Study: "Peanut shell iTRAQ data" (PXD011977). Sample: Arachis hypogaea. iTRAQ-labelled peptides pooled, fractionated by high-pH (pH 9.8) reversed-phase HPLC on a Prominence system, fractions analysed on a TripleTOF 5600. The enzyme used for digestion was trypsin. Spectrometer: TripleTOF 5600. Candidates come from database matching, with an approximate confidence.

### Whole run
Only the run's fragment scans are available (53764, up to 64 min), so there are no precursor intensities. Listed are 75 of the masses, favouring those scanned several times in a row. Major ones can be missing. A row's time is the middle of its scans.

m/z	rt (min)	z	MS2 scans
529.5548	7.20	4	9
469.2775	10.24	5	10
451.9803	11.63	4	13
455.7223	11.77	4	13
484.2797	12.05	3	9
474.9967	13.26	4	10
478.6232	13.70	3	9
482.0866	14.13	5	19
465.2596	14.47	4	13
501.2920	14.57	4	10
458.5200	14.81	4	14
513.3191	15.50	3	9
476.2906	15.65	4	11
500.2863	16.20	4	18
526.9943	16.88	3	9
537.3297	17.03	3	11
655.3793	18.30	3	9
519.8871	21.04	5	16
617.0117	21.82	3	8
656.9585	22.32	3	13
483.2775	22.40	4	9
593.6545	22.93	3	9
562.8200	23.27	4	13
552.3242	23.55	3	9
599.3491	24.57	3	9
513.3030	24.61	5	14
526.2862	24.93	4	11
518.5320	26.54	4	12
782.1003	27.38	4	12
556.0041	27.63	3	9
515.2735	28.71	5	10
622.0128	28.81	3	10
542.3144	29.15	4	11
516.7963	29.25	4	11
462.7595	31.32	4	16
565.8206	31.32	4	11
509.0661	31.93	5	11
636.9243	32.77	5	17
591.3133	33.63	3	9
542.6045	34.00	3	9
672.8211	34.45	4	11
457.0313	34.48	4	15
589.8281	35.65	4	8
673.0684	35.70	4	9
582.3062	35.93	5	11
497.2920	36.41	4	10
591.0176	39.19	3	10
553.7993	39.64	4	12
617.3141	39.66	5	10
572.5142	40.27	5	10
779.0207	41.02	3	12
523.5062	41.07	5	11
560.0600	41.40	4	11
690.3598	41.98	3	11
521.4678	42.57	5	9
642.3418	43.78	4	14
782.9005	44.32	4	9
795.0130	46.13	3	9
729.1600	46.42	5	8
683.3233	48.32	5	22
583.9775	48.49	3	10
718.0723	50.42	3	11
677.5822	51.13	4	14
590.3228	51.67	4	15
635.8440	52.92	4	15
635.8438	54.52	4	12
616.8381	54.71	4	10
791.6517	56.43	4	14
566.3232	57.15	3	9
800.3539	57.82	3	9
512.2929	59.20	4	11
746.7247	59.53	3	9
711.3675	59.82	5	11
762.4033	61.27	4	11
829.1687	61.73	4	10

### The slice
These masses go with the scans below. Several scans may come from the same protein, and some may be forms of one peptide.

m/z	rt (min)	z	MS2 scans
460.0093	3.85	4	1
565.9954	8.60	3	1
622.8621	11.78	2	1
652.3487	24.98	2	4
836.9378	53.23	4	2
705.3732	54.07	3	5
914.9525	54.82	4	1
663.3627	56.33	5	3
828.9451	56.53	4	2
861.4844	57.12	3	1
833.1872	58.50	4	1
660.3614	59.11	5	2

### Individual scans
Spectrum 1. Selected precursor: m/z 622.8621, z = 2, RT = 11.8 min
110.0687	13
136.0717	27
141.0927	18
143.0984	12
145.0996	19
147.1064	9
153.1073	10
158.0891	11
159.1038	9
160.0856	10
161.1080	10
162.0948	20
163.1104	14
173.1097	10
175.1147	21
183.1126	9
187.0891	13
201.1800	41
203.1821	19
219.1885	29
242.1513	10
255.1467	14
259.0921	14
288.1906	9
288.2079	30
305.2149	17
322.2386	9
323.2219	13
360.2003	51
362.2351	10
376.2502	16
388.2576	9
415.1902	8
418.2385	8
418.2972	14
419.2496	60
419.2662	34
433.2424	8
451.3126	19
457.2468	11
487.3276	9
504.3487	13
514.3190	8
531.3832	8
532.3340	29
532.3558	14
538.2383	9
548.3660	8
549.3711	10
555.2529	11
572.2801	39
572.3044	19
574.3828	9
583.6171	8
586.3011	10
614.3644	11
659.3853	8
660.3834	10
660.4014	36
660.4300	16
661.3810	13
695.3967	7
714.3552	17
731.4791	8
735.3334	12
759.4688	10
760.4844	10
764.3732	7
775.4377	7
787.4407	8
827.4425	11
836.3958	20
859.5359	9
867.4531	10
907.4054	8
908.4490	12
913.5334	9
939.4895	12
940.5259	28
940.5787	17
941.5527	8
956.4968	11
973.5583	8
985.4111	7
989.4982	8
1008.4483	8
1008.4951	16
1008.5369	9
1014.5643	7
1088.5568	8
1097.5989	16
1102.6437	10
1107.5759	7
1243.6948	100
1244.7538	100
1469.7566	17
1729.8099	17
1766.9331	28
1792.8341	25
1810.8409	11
Suggested sequence: (+304.21)-LLQEANPR (confidence 90%)
From: Aldehyde dehydrogenase domain-containing protein (Ahy_B01g056972, A0A445B037)
Peaks accounted for:
| m/z | ion |
|---|---|
| 255.1467 | y2-NH3 |
| 305.2149 | whole tag |
| 418.2972 | b1 |
| 457.2468 | y4 |
| 531.3832 | b2 |
| 586.3011 | y5 |
| 614.3644 | parent-NH3++ |
| 714.3552 | y6 |
| 827.4425 | y7 |
| 859.5359 | b5 |
| 973.5583 | b6 |

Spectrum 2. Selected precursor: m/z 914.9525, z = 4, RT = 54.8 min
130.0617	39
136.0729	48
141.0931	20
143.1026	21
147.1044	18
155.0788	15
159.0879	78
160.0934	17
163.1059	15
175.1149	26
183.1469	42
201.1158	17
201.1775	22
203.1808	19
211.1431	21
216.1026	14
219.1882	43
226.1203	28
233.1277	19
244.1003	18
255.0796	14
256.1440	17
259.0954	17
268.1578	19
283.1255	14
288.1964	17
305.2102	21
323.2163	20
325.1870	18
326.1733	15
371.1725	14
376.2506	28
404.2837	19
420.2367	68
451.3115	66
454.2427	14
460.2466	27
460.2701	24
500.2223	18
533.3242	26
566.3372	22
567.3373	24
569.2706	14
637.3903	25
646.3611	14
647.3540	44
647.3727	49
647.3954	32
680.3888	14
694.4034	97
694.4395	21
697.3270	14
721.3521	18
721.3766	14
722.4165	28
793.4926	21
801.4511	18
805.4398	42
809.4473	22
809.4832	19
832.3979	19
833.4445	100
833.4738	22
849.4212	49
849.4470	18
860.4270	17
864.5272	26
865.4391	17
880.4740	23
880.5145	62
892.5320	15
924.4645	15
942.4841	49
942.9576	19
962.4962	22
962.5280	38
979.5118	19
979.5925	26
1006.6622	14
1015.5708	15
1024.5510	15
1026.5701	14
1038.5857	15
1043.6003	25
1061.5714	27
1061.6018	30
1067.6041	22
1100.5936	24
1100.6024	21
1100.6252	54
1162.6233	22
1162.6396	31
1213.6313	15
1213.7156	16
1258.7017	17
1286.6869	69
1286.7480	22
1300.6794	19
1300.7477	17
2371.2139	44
Suggested sequence: (+304.21)-DINWPLGWPIGGYPGPQGPYYC(+57.02)GIGADK(+304.21) (confidence 99%)
From: a variant or close relative of Glutamine synthetase (Ahy_A05g022752, A0A445D1F4)
Peaks accounted for:
| m/z | ion |
|---|---|
| 136.0729 | Y immonium |
| 325.1870 | internal PIGG |
| 420.2367 | b1 |
| 451.3115 | y1 |
| 454.2427 | internal WPLG |
| 533.3242 | b2 |
| 566.3372 | y2 |
| 637.3903 | y3 |
| 647.3727 | b3 |
| 694.4034 | y4 |
| 833.4445 | b4 |
| 865.4391 | y13++ |
| 942.4841 | y15++ |
| 1024.5510 | y7 |
| 1026.5701 | b6-NH3 |
| 1043.6003 | b6 |
| 1100.6024 | b7 |
| 1286.6869 | b8 |
| 2371.2139 | y20 |

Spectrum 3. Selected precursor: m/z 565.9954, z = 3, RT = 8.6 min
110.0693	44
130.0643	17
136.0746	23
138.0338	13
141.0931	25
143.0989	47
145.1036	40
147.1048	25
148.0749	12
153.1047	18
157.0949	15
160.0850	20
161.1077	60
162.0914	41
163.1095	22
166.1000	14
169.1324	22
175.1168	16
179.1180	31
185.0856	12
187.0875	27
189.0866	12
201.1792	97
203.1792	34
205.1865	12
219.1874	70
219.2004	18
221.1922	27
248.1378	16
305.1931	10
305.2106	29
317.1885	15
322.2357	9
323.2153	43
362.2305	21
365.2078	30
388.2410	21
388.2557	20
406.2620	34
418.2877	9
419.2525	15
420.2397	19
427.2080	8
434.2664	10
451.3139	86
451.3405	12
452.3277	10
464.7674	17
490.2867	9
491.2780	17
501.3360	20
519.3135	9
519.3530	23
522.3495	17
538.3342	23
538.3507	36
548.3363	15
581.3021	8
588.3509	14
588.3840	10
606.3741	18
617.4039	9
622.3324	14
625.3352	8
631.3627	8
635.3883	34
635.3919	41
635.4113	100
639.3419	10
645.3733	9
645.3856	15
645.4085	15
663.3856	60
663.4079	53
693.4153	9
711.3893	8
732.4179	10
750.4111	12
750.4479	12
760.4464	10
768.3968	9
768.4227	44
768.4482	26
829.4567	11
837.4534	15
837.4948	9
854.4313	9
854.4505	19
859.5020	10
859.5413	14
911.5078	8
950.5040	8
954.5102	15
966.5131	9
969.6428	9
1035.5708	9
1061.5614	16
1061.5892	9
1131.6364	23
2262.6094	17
Suggested sequence: (+304.21)-TISGPVSDPSK(+304.21) (confidence 95%)
From: Glutamine synthetase (Ahy_A05g022752, A0A445D1F4)
Peaks accounted for:
| m/z | ion |
|---|---|
| 305.2106 | whole tag |
| 406.2620 | b1 |
| 451.3139 | y1 |
| 501.3360 | b2-H2O |
| 519.3530 | b2 |
| 538.3507 | y2 |
| 606.3741 | b3 |
| 617.4039 | y3-H2O |
| 635.4113 | y3 |
| 645.3856 | b4-H2O |
| 663.4079 | b4 |
| 732.4179 | y4-H2O |
| 760.4464 | b5 |
| 837.4534 | y5 |
| 859.5020 | b6 |
| 1061.5892 | b8 |

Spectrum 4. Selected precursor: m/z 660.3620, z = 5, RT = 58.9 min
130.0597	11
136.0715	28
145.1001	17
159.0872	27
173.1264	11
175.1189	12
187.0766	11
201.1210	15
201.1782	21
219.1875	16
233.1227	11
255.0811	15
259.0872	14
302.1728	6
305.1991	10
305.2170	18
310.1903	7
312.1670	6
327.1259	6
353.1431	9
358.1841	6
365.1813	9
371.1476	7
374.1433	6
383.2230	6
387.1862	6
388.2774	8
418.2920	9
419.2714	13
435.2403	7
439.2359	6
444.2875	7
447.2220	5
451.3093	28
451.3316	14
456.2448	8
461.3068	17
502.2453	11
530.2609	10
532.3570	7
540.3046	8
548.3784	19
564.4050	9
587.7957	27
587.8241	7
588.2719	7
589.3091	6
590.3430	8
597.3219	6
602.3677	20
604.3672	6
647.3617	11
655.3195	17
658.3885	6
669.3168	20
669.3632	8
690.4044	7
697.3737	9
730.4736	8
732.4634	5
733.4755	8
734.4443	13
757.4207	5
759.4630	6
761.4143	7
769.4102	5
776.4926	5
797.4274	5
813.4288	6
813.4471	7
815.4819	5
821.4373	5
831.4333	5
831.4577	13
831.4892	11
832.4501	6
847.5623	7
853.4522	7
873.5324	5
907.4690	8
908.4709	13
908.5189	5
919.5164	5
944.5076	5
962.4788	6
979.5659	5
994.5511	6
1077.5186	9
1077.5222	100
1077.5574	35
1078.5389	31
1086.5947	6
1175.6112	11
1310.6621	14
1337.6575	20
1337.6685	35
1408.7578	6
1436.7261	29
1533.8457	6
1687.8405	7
Suggested sequence: (+304.21)-RPASN(+0.98)MDPYVVTSLIADTTILWK(+304.21)P (confidence 85%)
From: a variant or close relative of Glutamine synthetase (Ahy_A05g022752, A0A445D1F4)
Peaks accounted for:
| m/z | ion |
|---|---|
| 461.3068 | b1 |
| 530.2609 | b7-H2O++ |
| 548.3784 | y2 |
| 587.7957 | b8++ |
| 669.3168 | b9++ |
| 732.4634 | internal LWK(+304.21) |
| 734.4443 | y3 |
| 813.4471 | b5-H2O |
| 831.4577 | b5 |
| 831.4892 | y12++ |
| 944.5076 | b6-H2O |
| 1077.5222 | b7 |
| 1337.6575 | b9 |
| 1436.7261 | b10 |

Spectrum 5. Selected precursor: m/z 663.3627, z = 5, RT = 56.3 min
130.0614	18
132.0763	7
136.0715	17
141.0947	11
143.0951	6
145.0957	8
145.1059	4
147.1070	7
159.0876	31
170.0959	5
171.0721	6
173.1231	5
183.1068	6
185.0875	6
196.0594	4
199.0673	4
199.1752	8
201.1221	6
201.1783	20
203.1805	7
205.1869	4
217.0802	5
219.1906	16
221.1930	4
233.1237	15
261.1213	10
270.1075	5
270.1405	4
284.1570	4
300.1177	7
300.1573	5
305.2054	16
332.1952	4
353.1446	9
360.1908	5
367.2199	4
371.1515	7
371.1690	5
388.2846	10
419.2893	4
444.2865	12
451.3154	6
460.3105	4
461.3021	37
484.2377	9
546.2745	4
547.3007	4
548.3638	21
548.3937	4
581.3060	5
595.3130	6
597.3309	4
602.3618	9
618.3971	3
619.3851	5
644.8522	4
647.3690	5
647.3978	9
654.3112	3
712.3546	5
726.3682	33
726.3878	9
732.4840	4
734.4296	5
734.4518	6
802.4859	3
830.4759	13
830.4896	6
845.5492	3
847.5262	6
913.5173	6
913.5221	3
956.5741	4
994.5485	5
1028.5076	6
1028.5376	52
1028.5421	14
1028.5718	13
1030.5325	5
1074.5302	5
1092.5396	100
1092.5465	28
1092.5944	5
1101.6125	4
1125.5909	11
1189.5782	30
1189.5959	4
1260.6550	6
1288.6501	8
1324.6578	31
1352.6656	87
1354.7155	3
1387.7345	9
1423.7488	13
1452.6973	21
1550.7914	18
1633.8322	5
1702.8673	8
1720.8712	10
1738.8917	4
Compared with scan 4, the neutral mass is about 15.00 Da heavier. The peaks in common include that scan's y3. Shifted by that mass: scan 4's b7 to 1092.5396, b9 to 1352.6656.
Suggested sequence: (+304.21)-RPASNM(+15.99)DPYVVTSLIADTTILWK(+304.21)P (confidence 90%)
From: a variant or close relative of Glutamine synthetase (Ahy_A05g022752, A0A445D1F4)
Peaks accounted for:
| m/z | ion |
|---|---|
| 300.1573 | internal IAD |
| 360.1908 | internal PYV |
| 548.3638 | y2 |
| 726.3682 | b10++ |
| 734.4518 | y3 |
| 802.4859 | a5 |
| 830.4759 | b5 |
| 847.5262 | y4 |
| 913.5173 | b6-CH4SO |
| 1028.5421 | b7-CH4SO |
| 1074.5302 | b7-H2O |
| 1092.5396 | b7 |
| 1125.5909 | b8-CH4SO |
| 1189.5959 | b8 |
| 1324.6578 | a9 |
| 1352.6656 | b9 |
| 1387.7345 | b10-CH4SO |
| 1550.7914 | b11 |
| 1633.8322 | b12-H2O |
| 1720.8712 | b13-H2O |
| 1738.8917 | b13 |

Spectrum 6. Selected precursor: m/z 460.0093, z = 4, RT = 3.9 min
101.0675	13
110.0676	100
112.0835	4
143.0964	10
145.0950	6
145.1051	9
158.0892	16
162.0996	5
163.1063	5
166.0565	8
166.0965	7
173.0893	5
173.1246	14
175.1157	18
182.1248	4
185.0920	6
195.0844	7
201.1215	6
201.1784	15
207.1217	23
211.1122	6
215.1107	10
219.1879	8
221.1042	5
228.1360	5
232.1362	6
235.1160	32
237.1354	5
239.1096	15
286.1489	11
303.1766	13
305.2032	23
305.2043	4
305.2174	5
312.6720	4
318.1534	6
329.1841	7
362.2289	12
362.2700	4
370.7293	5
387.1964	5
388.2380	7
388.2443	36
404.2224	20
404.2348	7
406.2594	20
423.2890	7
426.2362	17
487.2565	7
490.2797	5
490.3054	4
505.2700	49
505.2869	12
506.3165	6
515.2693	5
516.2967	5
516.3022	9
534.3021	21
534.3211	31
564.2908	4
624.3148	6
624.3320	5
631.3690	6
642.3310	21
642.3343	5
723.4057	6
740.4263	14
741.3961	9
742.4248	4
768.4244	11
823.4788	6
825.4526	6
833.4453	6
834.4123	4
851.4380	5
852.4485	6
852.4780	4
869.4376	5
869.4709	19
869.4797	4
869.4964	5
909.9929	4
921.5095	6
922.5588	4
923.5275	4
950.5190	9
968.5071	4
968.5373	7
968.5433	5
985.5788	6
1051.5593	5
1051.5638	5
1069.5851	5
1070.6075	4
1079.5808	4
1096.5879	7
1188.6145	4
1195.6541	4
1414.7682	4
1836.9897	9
Suggested sequence: (+304.21)-TQPHTVQVHTTAGR (confidence 99%)
From: Oleosin Ara h 10.0101 (Ahy_A06g029932, Q647G5)
Peaks accounted for:
| m/z | ion |
|---|---|
| 175.1157 | y1 |
| 215.1107 | y2-NH3 |
| 232.1362 | y2 |
| 286.1489 | y3-NH3 |
| 303.1766 | y3 |
| 387.1964 | y4-NH3 |
| 404.2224 | y4 |
| 406.2594 | b1 |
| 426.2362 | b5-H2O++ |
| 487.2565 | y5-H2O |
| 505.2700 | y5 |
| 506.3165 | a2 |
| 516.3022 | b2-H2O |
| 534.3211 | b2 |
| 624.3148 | y6-H2O |
| 631.3690 | b3 |
| 642.3310 | y6 |
| 741.3961 | y7 |
| 768.4244 | b4 |
| 851.4380 | y8-H2O |
| 852.4485 | b5-NH3 |
| 869.4709 | y8 |
| 869.4797 | b5 |
| 950.5190 | b6-H2O |
| 968.5373 | y9 |
| 968.5433 | b6 |
| 1051.5638 | y10-H2O |
| 1069.5851 | y10 |
| 1079.5808 | b7-NH3 |
| 1096.5879 | b7 |
| 1188.6145 | y11-H2O |
| 1195.6541 | b8 |
| 1836.9897 | parent |

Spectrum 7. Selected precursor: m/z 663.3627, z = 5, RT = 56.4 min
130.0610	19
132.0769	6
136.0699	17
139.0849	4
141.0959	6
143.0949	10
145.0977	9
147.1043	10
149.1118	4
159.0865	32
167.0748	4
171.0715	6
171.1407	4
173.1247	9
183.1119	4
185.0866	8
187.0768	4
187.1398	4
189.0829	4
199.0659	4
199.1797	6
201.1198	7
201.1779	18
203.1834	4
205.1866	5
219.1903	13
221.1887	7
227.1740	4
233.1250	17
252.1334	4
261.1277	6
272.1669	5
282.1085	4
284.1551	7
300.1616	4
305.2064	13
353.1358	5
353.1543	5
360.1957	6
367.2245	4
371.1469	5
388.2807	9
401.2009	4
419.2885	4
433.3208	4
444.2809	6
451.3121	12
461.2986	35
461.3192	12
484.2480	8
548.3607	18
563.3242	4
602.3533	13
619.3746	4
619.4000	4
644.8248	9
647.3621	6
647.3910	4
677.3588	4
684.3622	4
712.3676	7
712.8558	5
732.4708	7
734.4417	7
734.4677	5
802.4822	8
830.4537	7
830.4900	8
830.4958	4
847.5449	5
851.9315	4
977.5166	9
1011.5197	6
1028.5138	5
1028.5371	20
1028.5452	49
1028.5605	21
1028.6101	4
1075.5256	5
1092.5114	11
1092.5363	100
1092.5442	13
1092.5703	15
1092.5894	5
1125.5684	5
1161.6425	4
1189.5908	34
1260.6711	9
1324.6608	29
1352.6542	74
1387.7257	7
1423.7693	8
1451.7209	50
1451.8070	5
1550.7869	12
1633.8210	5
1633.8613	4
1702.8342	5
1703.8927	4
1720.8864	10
Same precursor as scan 5 and at about the same time. The peaks in common include scan 5's b5, b7, b8, b9, b11, y2, y3 and y4.
Suggested sequence: (+304.21)-RPASNM(+15.99)DPYVVTSLIADTTILWK(+304.21)P (confidence 90%)
From: a variant or close relative of Glutamine synthetase (Ahy_A05g022752, A0A445D1F4)
Peaks accounted for:
| m/z | ion |
|---|---|
| 401.2009 | internal IADT |
| 433.3208 | a1 |
| 461.3192 | b1 |
| 548.3607 | y2 |
| 732.4708 | internal LWK(+304.21) |
| 734.4417 | y3 |
| 802.4822 | a5 |
| 830.4900 | b5 |
| 830.4958 | y4-NH3 |
| 847.5449 | y4 |
| 977.5166 | b6 |
| 1028.5371 | b7-CH4SO |
| 1075.5256 | b7-NH3 |
| 1092.5442 | b7 |
| 1189.5908 | b8 |
| 1324.6608 | a9 |
| 1352.6542 | b9 |
| 1387.7257 | b10-CH4SO |
| 1451.7209 | b10 |
| 1550.7869 | b11 |
| 1633.8210 | b12-H2O |
| 1720.8864 | b13-H2O |

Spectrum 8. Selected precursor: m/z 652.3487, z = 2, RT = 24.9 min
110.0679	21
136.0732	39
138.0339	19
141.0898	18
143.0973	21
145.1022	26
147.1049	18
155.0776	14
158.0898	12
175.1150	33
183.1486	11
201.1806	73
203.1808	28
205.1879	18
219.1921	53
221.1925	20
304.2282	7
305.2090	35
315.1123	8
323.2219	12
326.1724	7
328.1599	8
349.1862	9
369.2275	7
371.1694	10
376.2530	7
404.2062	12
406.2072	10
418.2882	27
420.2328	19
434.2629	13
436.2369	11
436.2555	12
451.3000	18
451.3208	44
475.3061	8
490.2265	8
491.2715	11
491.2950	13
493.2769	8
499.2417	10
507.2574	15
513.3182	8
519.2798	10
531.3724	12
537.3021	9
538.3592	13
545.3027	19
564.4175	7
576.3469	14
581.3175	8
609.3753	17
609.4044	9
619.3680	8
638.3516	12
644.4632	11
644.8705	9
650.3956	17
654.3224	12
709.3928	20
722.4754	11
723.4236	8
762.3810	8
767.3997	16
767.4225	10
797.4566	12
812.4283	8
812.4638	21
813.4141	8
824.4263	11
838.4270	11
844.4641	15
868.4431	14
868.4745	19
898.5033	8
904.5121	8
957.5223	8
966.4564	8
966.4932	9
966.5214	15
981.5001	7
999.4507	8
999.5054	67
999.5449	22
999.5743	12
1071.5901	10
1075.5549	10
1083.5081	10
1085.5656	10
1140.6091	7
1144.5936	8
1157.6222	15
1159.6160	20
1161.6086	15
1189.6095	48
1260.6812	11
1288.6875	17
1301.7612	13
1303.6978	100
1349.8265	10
Suggested sequence: (+304.21)-MTLFTGSSR (confidence 90%)
From: Aldehyde dehydrogenase domain-containing protein (Ahy_B01g056972, A0A445B037)
Peaks accounted for:
| m/z | ion |
|---|---|
| 158.0898 | y1-NH3 |
| 349.1862 | y3 |
| 406.2072 | y4 |
| 436.2555 | b1 |
| 490.2265 | y5-NH3 |
| 507.2574 | y5 |
| 537.3021 | b2 |
| 650.3956 | b3 |
| 654.3224 | y6 |
| 767.3997 | y7 |
| 797.4566 | b4 |
| 868.4431 | y8 |
| 898.5033 | b5 |
| 1303.6978 | parent |
Likely interfering peptide: (+304.21)-DAFAEQPGLLSAK(+304.21) (3+, m/z 652.37): y1 451.3208, b3 638.3516, y4 722.4754, b5 838.4270, b6 966.4932

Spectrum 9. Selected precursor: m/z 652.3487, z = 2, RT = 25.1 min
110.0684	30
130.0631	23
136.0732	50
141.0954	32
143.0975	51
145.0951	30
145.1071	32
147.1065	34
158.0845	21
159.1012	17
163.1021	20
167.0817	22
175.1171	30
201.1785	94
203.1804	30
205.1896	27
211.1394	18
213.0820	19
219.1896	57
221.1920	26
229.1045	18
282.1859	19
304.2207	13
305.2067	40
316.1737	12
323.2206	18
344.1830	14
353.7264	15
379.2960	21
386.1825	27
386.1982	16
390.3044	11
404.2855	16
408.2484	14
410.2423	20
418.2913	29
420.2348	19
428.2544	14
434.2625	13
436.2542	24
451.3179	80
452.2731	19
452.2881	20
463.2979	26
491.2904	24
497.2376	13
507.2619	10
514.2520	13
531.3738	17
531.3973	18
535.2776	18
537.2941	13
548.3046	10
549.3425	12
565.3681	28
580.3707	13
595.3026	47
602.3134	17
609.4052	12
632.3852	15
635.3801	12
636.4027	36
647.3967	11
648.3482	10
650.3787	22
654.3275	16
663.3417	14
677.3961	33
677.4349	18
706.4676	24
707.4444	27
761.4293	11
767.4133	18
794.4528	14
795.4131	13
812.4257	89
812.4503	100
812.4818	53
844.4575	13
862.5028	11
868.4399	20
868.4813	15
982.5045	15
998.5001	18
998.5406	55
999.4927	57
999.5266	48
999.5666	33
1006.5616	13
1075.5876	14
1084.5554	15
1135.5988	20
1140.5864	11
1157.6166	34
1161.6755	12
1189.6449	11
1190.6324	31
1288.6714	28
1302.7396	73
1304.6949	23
Same precursor as scan 8 and at about the same time. The peaks in common include scan 8's b1, b2, y5, y6, y7 and y8.
Suggested sequence: (+304.21)-MTLFTGSSR (confidence 90%)
From: Aldehyde dehydrogenase domain-containing protein (Ahy_B01g056972, A0A445B037)
Peaks accounted for:
| m/z | ion |
|---|---|
| 175.1171 | y1 |
| 436.2542 | b1 |
| 507.2619 | y5 |
| 537.2941 | b2 |
| 632.3852 | b3-H2O |
| 650.3787 | b3 |
| 654.3275 | y6 |
| 767.4133 | y7 |
| 868.4399 | y8 |

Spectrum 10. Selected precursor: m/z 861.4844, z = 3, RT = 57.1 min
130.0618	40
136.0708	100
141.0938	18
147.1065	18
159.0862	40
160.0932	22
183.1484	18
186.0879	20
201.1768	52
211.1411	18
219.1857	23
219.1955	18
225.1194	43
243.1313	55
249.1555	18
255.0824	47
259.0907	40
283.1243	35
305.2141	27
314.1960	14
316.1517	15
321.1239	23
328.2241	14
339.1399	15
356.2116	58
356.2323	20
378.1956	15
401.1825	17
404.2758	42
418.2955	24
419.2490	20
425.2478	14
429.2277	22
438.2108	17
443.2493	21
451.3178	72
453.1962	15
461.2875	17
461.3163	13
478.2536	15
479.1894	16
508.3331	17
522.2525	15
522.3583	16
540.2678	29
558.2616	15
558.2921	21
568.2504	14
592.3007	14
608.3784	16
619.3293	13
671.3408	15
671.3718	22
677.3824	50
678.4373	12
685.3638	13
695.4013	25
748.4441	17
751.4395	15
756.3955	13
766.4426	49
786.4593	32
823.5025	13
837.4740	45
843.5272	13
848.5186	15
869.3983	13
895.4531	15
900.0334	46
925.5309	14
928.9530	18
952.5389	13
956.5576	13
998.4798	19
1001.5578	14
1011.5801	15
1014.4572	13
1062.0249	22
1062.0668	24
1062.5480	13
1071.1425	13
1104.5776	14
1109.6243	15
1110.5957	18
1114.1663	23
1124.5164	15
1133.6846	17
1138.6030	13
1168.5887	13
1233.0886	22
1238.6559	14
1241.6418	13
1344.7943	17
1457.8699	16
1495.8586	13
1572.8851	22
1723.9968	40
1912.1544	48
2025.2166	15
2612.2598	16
Suggested sequence: (+42.01)-SLLSDLINLNLSESGTK(+304.21)K(+304.21) (confidence 99%)
From: Glutamine synthetase (Ahy_A05g022752, A0A445D1F4)
Peaks accounted for:
| m/z | ion |
|---|---|
| 225.1194 | b2-H2O |
| 243.1313 | b2 |
| 305.2141 | whole tag |
| 316.1517 | internal LSD |
| 328.2241 | a3 |
| 356.2116 | b3 |
| 425.2478 | b4-H2O |
| 443.2493 | b4 |
| 451.3178 | y1 |
| 540.2678 | b5-H2O |
| 671.3718 | b6 |
| 766.4426 | b7-H2O |
| 786.4593 | y9++ |
| 900.0334 | y11++ |
| 956.5576 | y12++ |
| 1011.5801 | b9 |
| 1344.7943 | y7 |
| 1457.8699 | y8 |
| 1912.1544 | y12 |
| 2025.2166 | y13 |

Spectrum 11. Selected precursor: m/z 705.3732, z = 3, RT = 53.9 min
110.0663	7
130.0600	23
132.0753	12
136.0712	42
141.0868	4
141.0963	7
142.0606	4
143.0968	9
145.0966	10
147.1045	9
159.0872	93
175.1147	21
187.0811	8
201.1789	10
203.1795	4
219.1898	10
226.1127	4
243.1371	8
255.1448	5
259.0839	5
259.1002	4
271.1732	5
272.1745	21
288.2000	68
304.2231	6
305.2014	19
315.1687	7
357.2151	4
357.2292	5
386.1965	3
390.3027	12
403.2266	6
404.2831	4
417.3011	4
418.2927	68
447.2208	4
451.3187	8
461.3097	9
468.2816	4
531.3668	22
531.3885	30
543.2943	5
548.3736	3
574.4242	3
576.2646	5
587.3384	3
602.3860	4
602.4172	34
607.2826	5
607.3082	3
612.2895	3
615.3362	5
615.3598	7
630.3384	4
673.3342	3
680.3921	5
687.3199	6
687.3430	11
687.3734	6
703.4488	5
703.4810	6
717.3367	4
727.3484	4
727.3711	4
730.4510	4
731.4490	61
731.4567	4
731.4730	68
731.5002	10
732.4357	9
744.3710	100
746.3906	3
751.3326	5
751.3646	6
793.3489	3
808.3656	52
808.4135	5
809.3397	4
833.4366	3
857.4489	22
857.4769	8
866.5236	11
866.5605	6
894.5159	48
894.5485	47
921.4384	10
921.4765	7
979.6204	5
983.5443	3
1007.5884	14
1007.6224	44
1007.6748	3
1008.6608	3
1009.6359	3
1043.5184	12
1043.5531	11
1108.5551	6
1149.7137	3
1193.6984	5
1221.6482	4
Suggested sequence: (+304.21)-IIAEYIWIGGSGM(+15.99)DIR (confidence 99%)
From: Glutamine synthetase (Ahy_A05g022752, A0A445D1F4)
Peaks accounted for:
| m/z | ion |
|---|---|
| 175.1147 | y1 |
| 259.1002 | internal GGSG |
| 271.1732 | y2-NH3 |
| 288.2000 | y2 |
| 386.1965 | y3-NH3 |
| 390.3027 | a1 |
| 403.2266 | y3 |
| 418.2927 | b1 |
| 531.3885 | b2 |
| 574.4242 | a3 |
| 602.4172 | b3 |
| 607.2826 | y5 |
| 731.4567 | b4 |
| 751.3326 | y7 |
| 808.3656 | y8 |
| 866.5236 | a5 |
| 894.5159 | b5 |
| 921.4384 | y9 |
| 1007.6224 | b6 |
| 1043.5184 | y10-CH4SO |
| 1193.6984 | b7 |

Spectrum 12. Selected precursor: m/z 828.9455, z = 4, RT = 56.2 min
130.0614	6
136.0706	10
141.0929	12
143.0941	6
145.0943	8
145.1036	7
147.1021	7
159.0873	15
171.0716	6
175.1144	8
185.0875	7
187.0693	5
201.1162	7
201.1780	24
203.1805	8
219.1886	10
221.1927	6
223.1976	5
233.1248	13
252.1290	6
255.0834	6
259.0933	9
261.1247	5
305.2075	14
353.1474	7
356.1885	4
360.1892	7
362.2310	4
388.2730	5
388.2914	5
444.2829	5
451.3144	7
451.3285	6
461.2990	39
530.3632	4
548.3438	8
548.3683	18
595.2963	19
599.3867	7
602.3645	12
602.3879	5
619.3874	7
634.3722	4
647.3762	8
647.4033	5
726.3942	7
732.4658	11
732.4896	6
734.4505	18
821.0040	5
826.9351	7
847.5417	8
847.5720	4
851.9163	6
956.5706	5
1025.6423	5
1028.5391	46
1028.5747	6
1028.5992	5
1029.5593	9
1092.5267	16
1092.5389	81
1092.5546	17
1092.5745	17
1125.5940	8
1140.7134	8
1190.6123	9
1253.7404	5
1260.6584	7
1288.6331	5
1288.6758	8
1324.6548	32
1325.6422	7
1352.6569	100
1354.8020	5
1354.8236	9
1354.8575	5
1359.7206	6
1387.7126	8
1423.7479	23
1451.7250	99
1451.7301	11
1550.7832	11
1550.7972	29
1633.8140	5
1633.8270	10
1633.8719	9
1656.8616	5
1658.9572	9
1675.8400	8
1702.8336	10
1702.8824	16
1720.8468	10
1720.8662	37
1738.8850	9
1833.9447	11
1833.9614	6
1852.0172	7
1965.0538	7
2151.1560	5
The same neutral mass as scan 5, at another charge and at about the same time. The peaks in common include scan 5's b7, b9, b11, b13, y2, y3 and y4.
Suggested sequence: (+304.21)-RPASNM(+15.99)DPYVVTSLIADTTILWK(+304.21)P (confidence 90%)
From: a variant or close relative of Glutamine synthetase (Ahy_A05g022752, A0A445D1F4)
Peaks accounted for:
| m/z | ion |
|---|---|
| 360.1892 | internal PYV |
| 530.3632 | a2 |
| 548.3683 | y2 |
| 595.2963 | b8++ |
| 732.4658 | internal LWK(+304.21) |
| 734.4505 | y3 |
| 847.5417 | y4 |
| 1028.5391 | b7-CH4SO |
| 1092.5389 | b7 |
| 1125.5940 | b8-CH4SO |
| 1324.6548 | a9 |
| 1352.6569 | b9 |
| 1451.7250 | b10 |
| 1550.7972 | b11 |
| 1633.8270 | b12-H2O |
| 1720.8662 | b13-H2O |
| 1738.8850 | b13 |
| 1833.9447 | b14-H2O |
| 1965.0538 | b15 |

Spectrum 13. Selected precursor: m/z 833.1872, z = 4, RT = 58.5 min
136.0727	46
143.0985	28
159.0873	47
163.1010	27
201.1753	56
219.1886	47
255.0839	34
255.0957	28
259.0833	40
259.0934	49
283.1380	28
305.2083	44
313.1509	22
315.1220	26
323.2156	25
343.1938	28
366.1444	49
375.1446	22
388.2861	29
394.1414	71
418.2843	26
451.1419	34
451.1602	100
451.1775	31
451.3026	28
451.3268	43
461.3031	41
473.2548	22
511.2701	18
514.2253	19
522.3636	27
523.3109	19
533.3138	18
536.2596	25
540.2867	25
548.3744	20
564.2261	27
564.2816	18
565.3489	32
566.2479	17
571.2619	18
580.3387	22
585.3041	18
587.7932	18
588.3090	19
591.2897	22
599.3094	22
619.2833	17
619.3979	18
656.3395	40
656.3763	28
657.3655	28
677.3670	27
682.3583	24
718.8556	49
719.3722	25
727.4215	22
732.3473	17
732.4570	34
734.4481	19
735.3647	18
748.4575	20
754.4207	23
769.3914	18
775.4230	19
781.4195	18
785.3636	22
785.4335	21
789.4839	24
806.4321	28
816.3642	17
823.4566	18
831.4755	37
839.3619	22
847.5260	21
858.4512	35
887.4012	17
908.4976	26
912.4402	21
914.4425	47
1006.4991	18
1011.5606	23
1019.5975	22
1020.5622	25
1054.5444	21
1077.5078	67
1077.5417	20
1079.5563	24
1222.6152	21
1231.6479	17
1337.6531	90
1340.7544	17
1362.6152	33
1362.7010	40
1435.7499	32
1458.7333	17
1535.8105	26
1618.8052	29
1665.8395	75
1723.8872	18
Suggested sequence: (+304.21)-RPASN(+0.98)MDPYVVTSMIAETTILWK(+304.21)P (confidence 85%)
From: Glutamine synthetase (Ahy_A05g022752, A0A445D1F4)
Peaks accounted for:
| m/z | ion |
|---|---|
| 548.3744 | y2 |
| 587.7932 | b8++ |
| 718.8556 | b10++ |
| 734.4481 | y3 |
| 831.4755 | b5 |
| 847.5260 | y4 |
| 1077.5417 | b7 |
| 1337.6531 | b9 |
| 1535.8105 | b11 |
| 1618.8052 | b12-H2O |
| 1723.8872 | b13 |

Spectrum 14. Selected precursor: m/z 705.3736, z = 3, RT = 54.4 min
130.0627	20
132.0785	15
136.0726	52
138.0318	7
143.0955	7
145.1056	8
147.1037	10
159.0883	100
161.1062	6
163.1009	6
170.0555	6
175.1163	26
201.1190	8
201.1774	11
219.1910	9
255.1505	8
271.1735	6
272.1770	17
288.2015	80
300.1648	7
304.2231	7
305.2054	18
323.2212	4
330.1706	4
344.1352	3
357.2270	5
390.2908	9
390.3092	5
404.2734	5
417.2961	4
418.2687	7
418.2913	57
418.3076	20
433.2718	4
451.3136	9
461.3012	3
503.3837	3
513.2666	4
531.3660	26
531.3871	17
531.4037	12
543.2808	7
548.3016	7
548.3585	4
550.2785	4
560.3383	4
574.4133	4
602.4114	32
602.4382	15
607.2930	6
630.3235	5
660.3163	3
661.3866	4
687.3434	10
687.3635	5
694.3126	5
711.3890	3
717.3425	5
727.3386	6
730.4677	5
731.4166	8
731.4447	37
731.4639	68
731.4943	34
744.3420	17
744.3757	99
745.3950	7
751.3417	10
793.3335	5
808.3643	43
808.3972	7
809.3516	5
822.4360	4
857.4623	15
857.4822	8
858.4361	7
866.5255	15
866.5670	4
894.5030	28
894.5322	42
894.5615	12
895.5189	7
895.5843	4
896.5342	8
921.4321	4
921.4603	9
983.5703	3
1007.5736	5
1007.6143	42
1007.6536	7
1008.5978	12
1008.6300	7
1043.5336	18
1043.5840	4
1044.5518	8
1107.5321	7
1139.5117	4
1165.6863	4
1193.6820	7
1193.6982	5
Same precursor as scan 11 and at about the same time. Recurring here: that scan's b6, b7, y1, y2, y5, y7, y8 and y9.
Suggested sequence: (+304.21)-IIAEYIWIGGSGM(+15.99)DIR (confidence 99%)
From: Glutamine synthetase (Ahy_A05g022752, A0A445D1F4)
Peaks accounted for:
| m/z | ion |
|---|---|
| 175.1163 | y1 |
| 271.1735 | y2-NH3 |
| 288.2015 | y2 |
| 390.3092 | a1 |
| 418.2913 | b1 |
| 503.3837 | a2 |
| 531.3871 | b2 |
| 574.4133 | a3 |
| 602.4114 | b3 |
| 607.2930 | y5 |
| 630.3235 | y6-CH4SO |
| 687.3434 | y7-CH4SO |
| 694.3126 | y6 |
| 731.4639 | b4 |
| 751.3417 | y7 |
| 808.3643 | y8 |
| 866.5255 | a5 |
| 894.5322 | b5 |
| 921.4321 | y9 |
| 1007.6143 | b6 |
| 1043.5336 | y10-CH4SO |
| 1107.5321 | y10 |
| 1193.6820 | b7 |

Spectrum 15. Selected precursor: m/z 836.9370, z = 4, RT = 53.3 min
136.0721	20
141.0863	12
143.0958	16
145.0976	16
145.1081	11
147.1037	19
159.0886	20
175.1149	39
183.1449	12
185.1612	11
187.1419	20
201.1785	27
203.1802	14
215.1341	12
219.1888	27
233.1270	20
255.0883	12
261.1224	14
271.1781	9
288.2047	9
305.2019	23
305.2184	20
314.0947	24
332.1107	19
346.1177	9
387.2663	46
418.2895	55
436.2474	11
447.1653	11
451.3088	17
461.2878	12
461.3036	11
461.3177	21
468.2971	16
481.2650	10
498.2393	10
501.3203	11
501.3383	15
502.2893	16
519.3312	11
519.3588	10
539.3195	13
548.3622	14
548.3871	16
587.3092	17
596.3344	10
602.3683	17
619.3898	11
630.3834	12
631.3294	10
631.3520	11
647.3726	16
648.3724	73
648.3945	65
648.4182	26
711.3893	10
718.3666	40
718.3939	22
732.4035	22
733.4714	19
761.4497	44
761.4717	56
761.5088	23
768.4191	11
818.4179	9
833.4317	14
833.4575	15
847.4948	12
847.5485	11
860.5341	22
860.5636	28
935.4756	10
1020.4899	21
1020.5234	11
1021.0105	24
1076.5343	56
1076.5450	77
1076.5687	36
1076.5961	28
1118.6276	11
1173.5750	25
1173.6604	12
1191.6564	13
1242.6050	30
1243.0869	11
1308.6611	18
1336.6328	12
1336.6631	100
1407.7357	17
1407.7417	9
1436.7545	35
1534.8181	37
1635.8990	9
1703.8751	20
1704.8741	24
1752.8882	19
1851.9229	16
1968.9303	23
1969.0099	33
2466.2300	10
Suggested sequence: (+304.21)-RPASNMDPYVVTSM(+15.99)IAETTILWK(+304.21)P (confidence 90%)
From: Glutamine synthetase (Ahy_A05g022752, A0A445D1F4)
Peaks accounted for:
| m/z | ion |
|---|---|
| 271.1781 | b2-NH3++ |
| 461.3177 | b1 |
| 481.2650 | b6++ |
| 548.3622 | y2 |
| 587.3092 | b8++ |
| 718.3666 | b10++ |
| 818.4179 | b12++ |
| 847.5485 | y4 |
| 935.4756 | b14++ |
| 1076.5450 | b7 |
| 1336.6631 | b9 |
| 1534.8181 | b11 |
| 1704.8741 | b13-H2O |
| 1851.9229 | b14-H2O |

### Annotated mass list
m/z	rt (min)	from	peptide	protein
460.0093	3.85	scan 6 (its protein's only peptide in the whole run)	(+304.21)-TQPHTVQVHTTAGR	Ahy_A06g029932 (rests on one peptide)
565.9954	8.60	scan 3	(+304.21)-TISGPVSDPSK(+304.21)	Glutamine synthetase (A0A445D1F4)
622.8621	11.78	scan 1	(+304.21)-LLQEANPR	Aldehyde dehydrogenase domain-containing protein (A0A445B037)
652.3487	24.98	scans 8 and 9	(+304.21)-MTLFTGSSR	Aldehyde dehydrogenase domain-containing protein (A0A445B037)
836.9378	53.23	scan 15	(+304.21)-RPASNMDPYVVTSM(+15.99)IAETTILWK(+304.21)P	Glutamine synthetase (A0A445D1F4)
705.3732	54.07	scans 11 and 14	(+304.21)-IIAEYIWIGGSGM(+15.99)DIR	Glutamine synthetase (A0A445D1F4)
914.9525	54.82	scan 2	(+304.21)-DINWPLGWPIGGYPGPQGPYYC(+57.02)GIGADK(+304.21)	a variant or close relative of Glutamine synthetase (A0A445D1F4)
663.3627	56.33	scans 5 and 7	(+304.21)-RPASNM(+15.99)DPYVVTSLIADTTILWK(+304.21)P	a variant or close relative of Glutamine synthetase (A0A445D1F4)
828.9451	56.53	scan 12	(+304.21)-RPASNM(+15.99)DPYVVTSLIADTTILWK(+304.21)P	a variant or close relative of Glutamine synthetase (A0A445D1F4)
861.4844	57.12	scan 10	(+42.01)-SLLSDLINLNLSESGTK(+304.21)K(+304.21)	Glutamine synthetase (A0A445D1F4)
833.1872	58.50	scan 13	(+304.21)-RPASN(+0.98)MDPYVVTSMIAETTILWK(+304.21)P	Glutamine synthetase (A0A445D1F4)
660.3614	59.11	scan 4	(+304.21)-RPASN(+0.98)MDPYVVTSLIADTTILWK(+304.21)P	a variant or close relative of Glutamine synthetase (A0A445D1F4)

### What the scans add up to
- Scans 1, 8 and 9: 2 peptides of Aldehyde dehydrogenase domain-containing protein (Ahy_B01g056972, A0A445B037). These scans cover residues 266-282 of its 552 residues.
- Scans 2, 3, 4, 5, 7, 10, 11, 12, 13, 14 and 15: 6 peptides of Glutamine synthetase (Ahy_A05g022752, A0A445D1F4) or of its close relatives.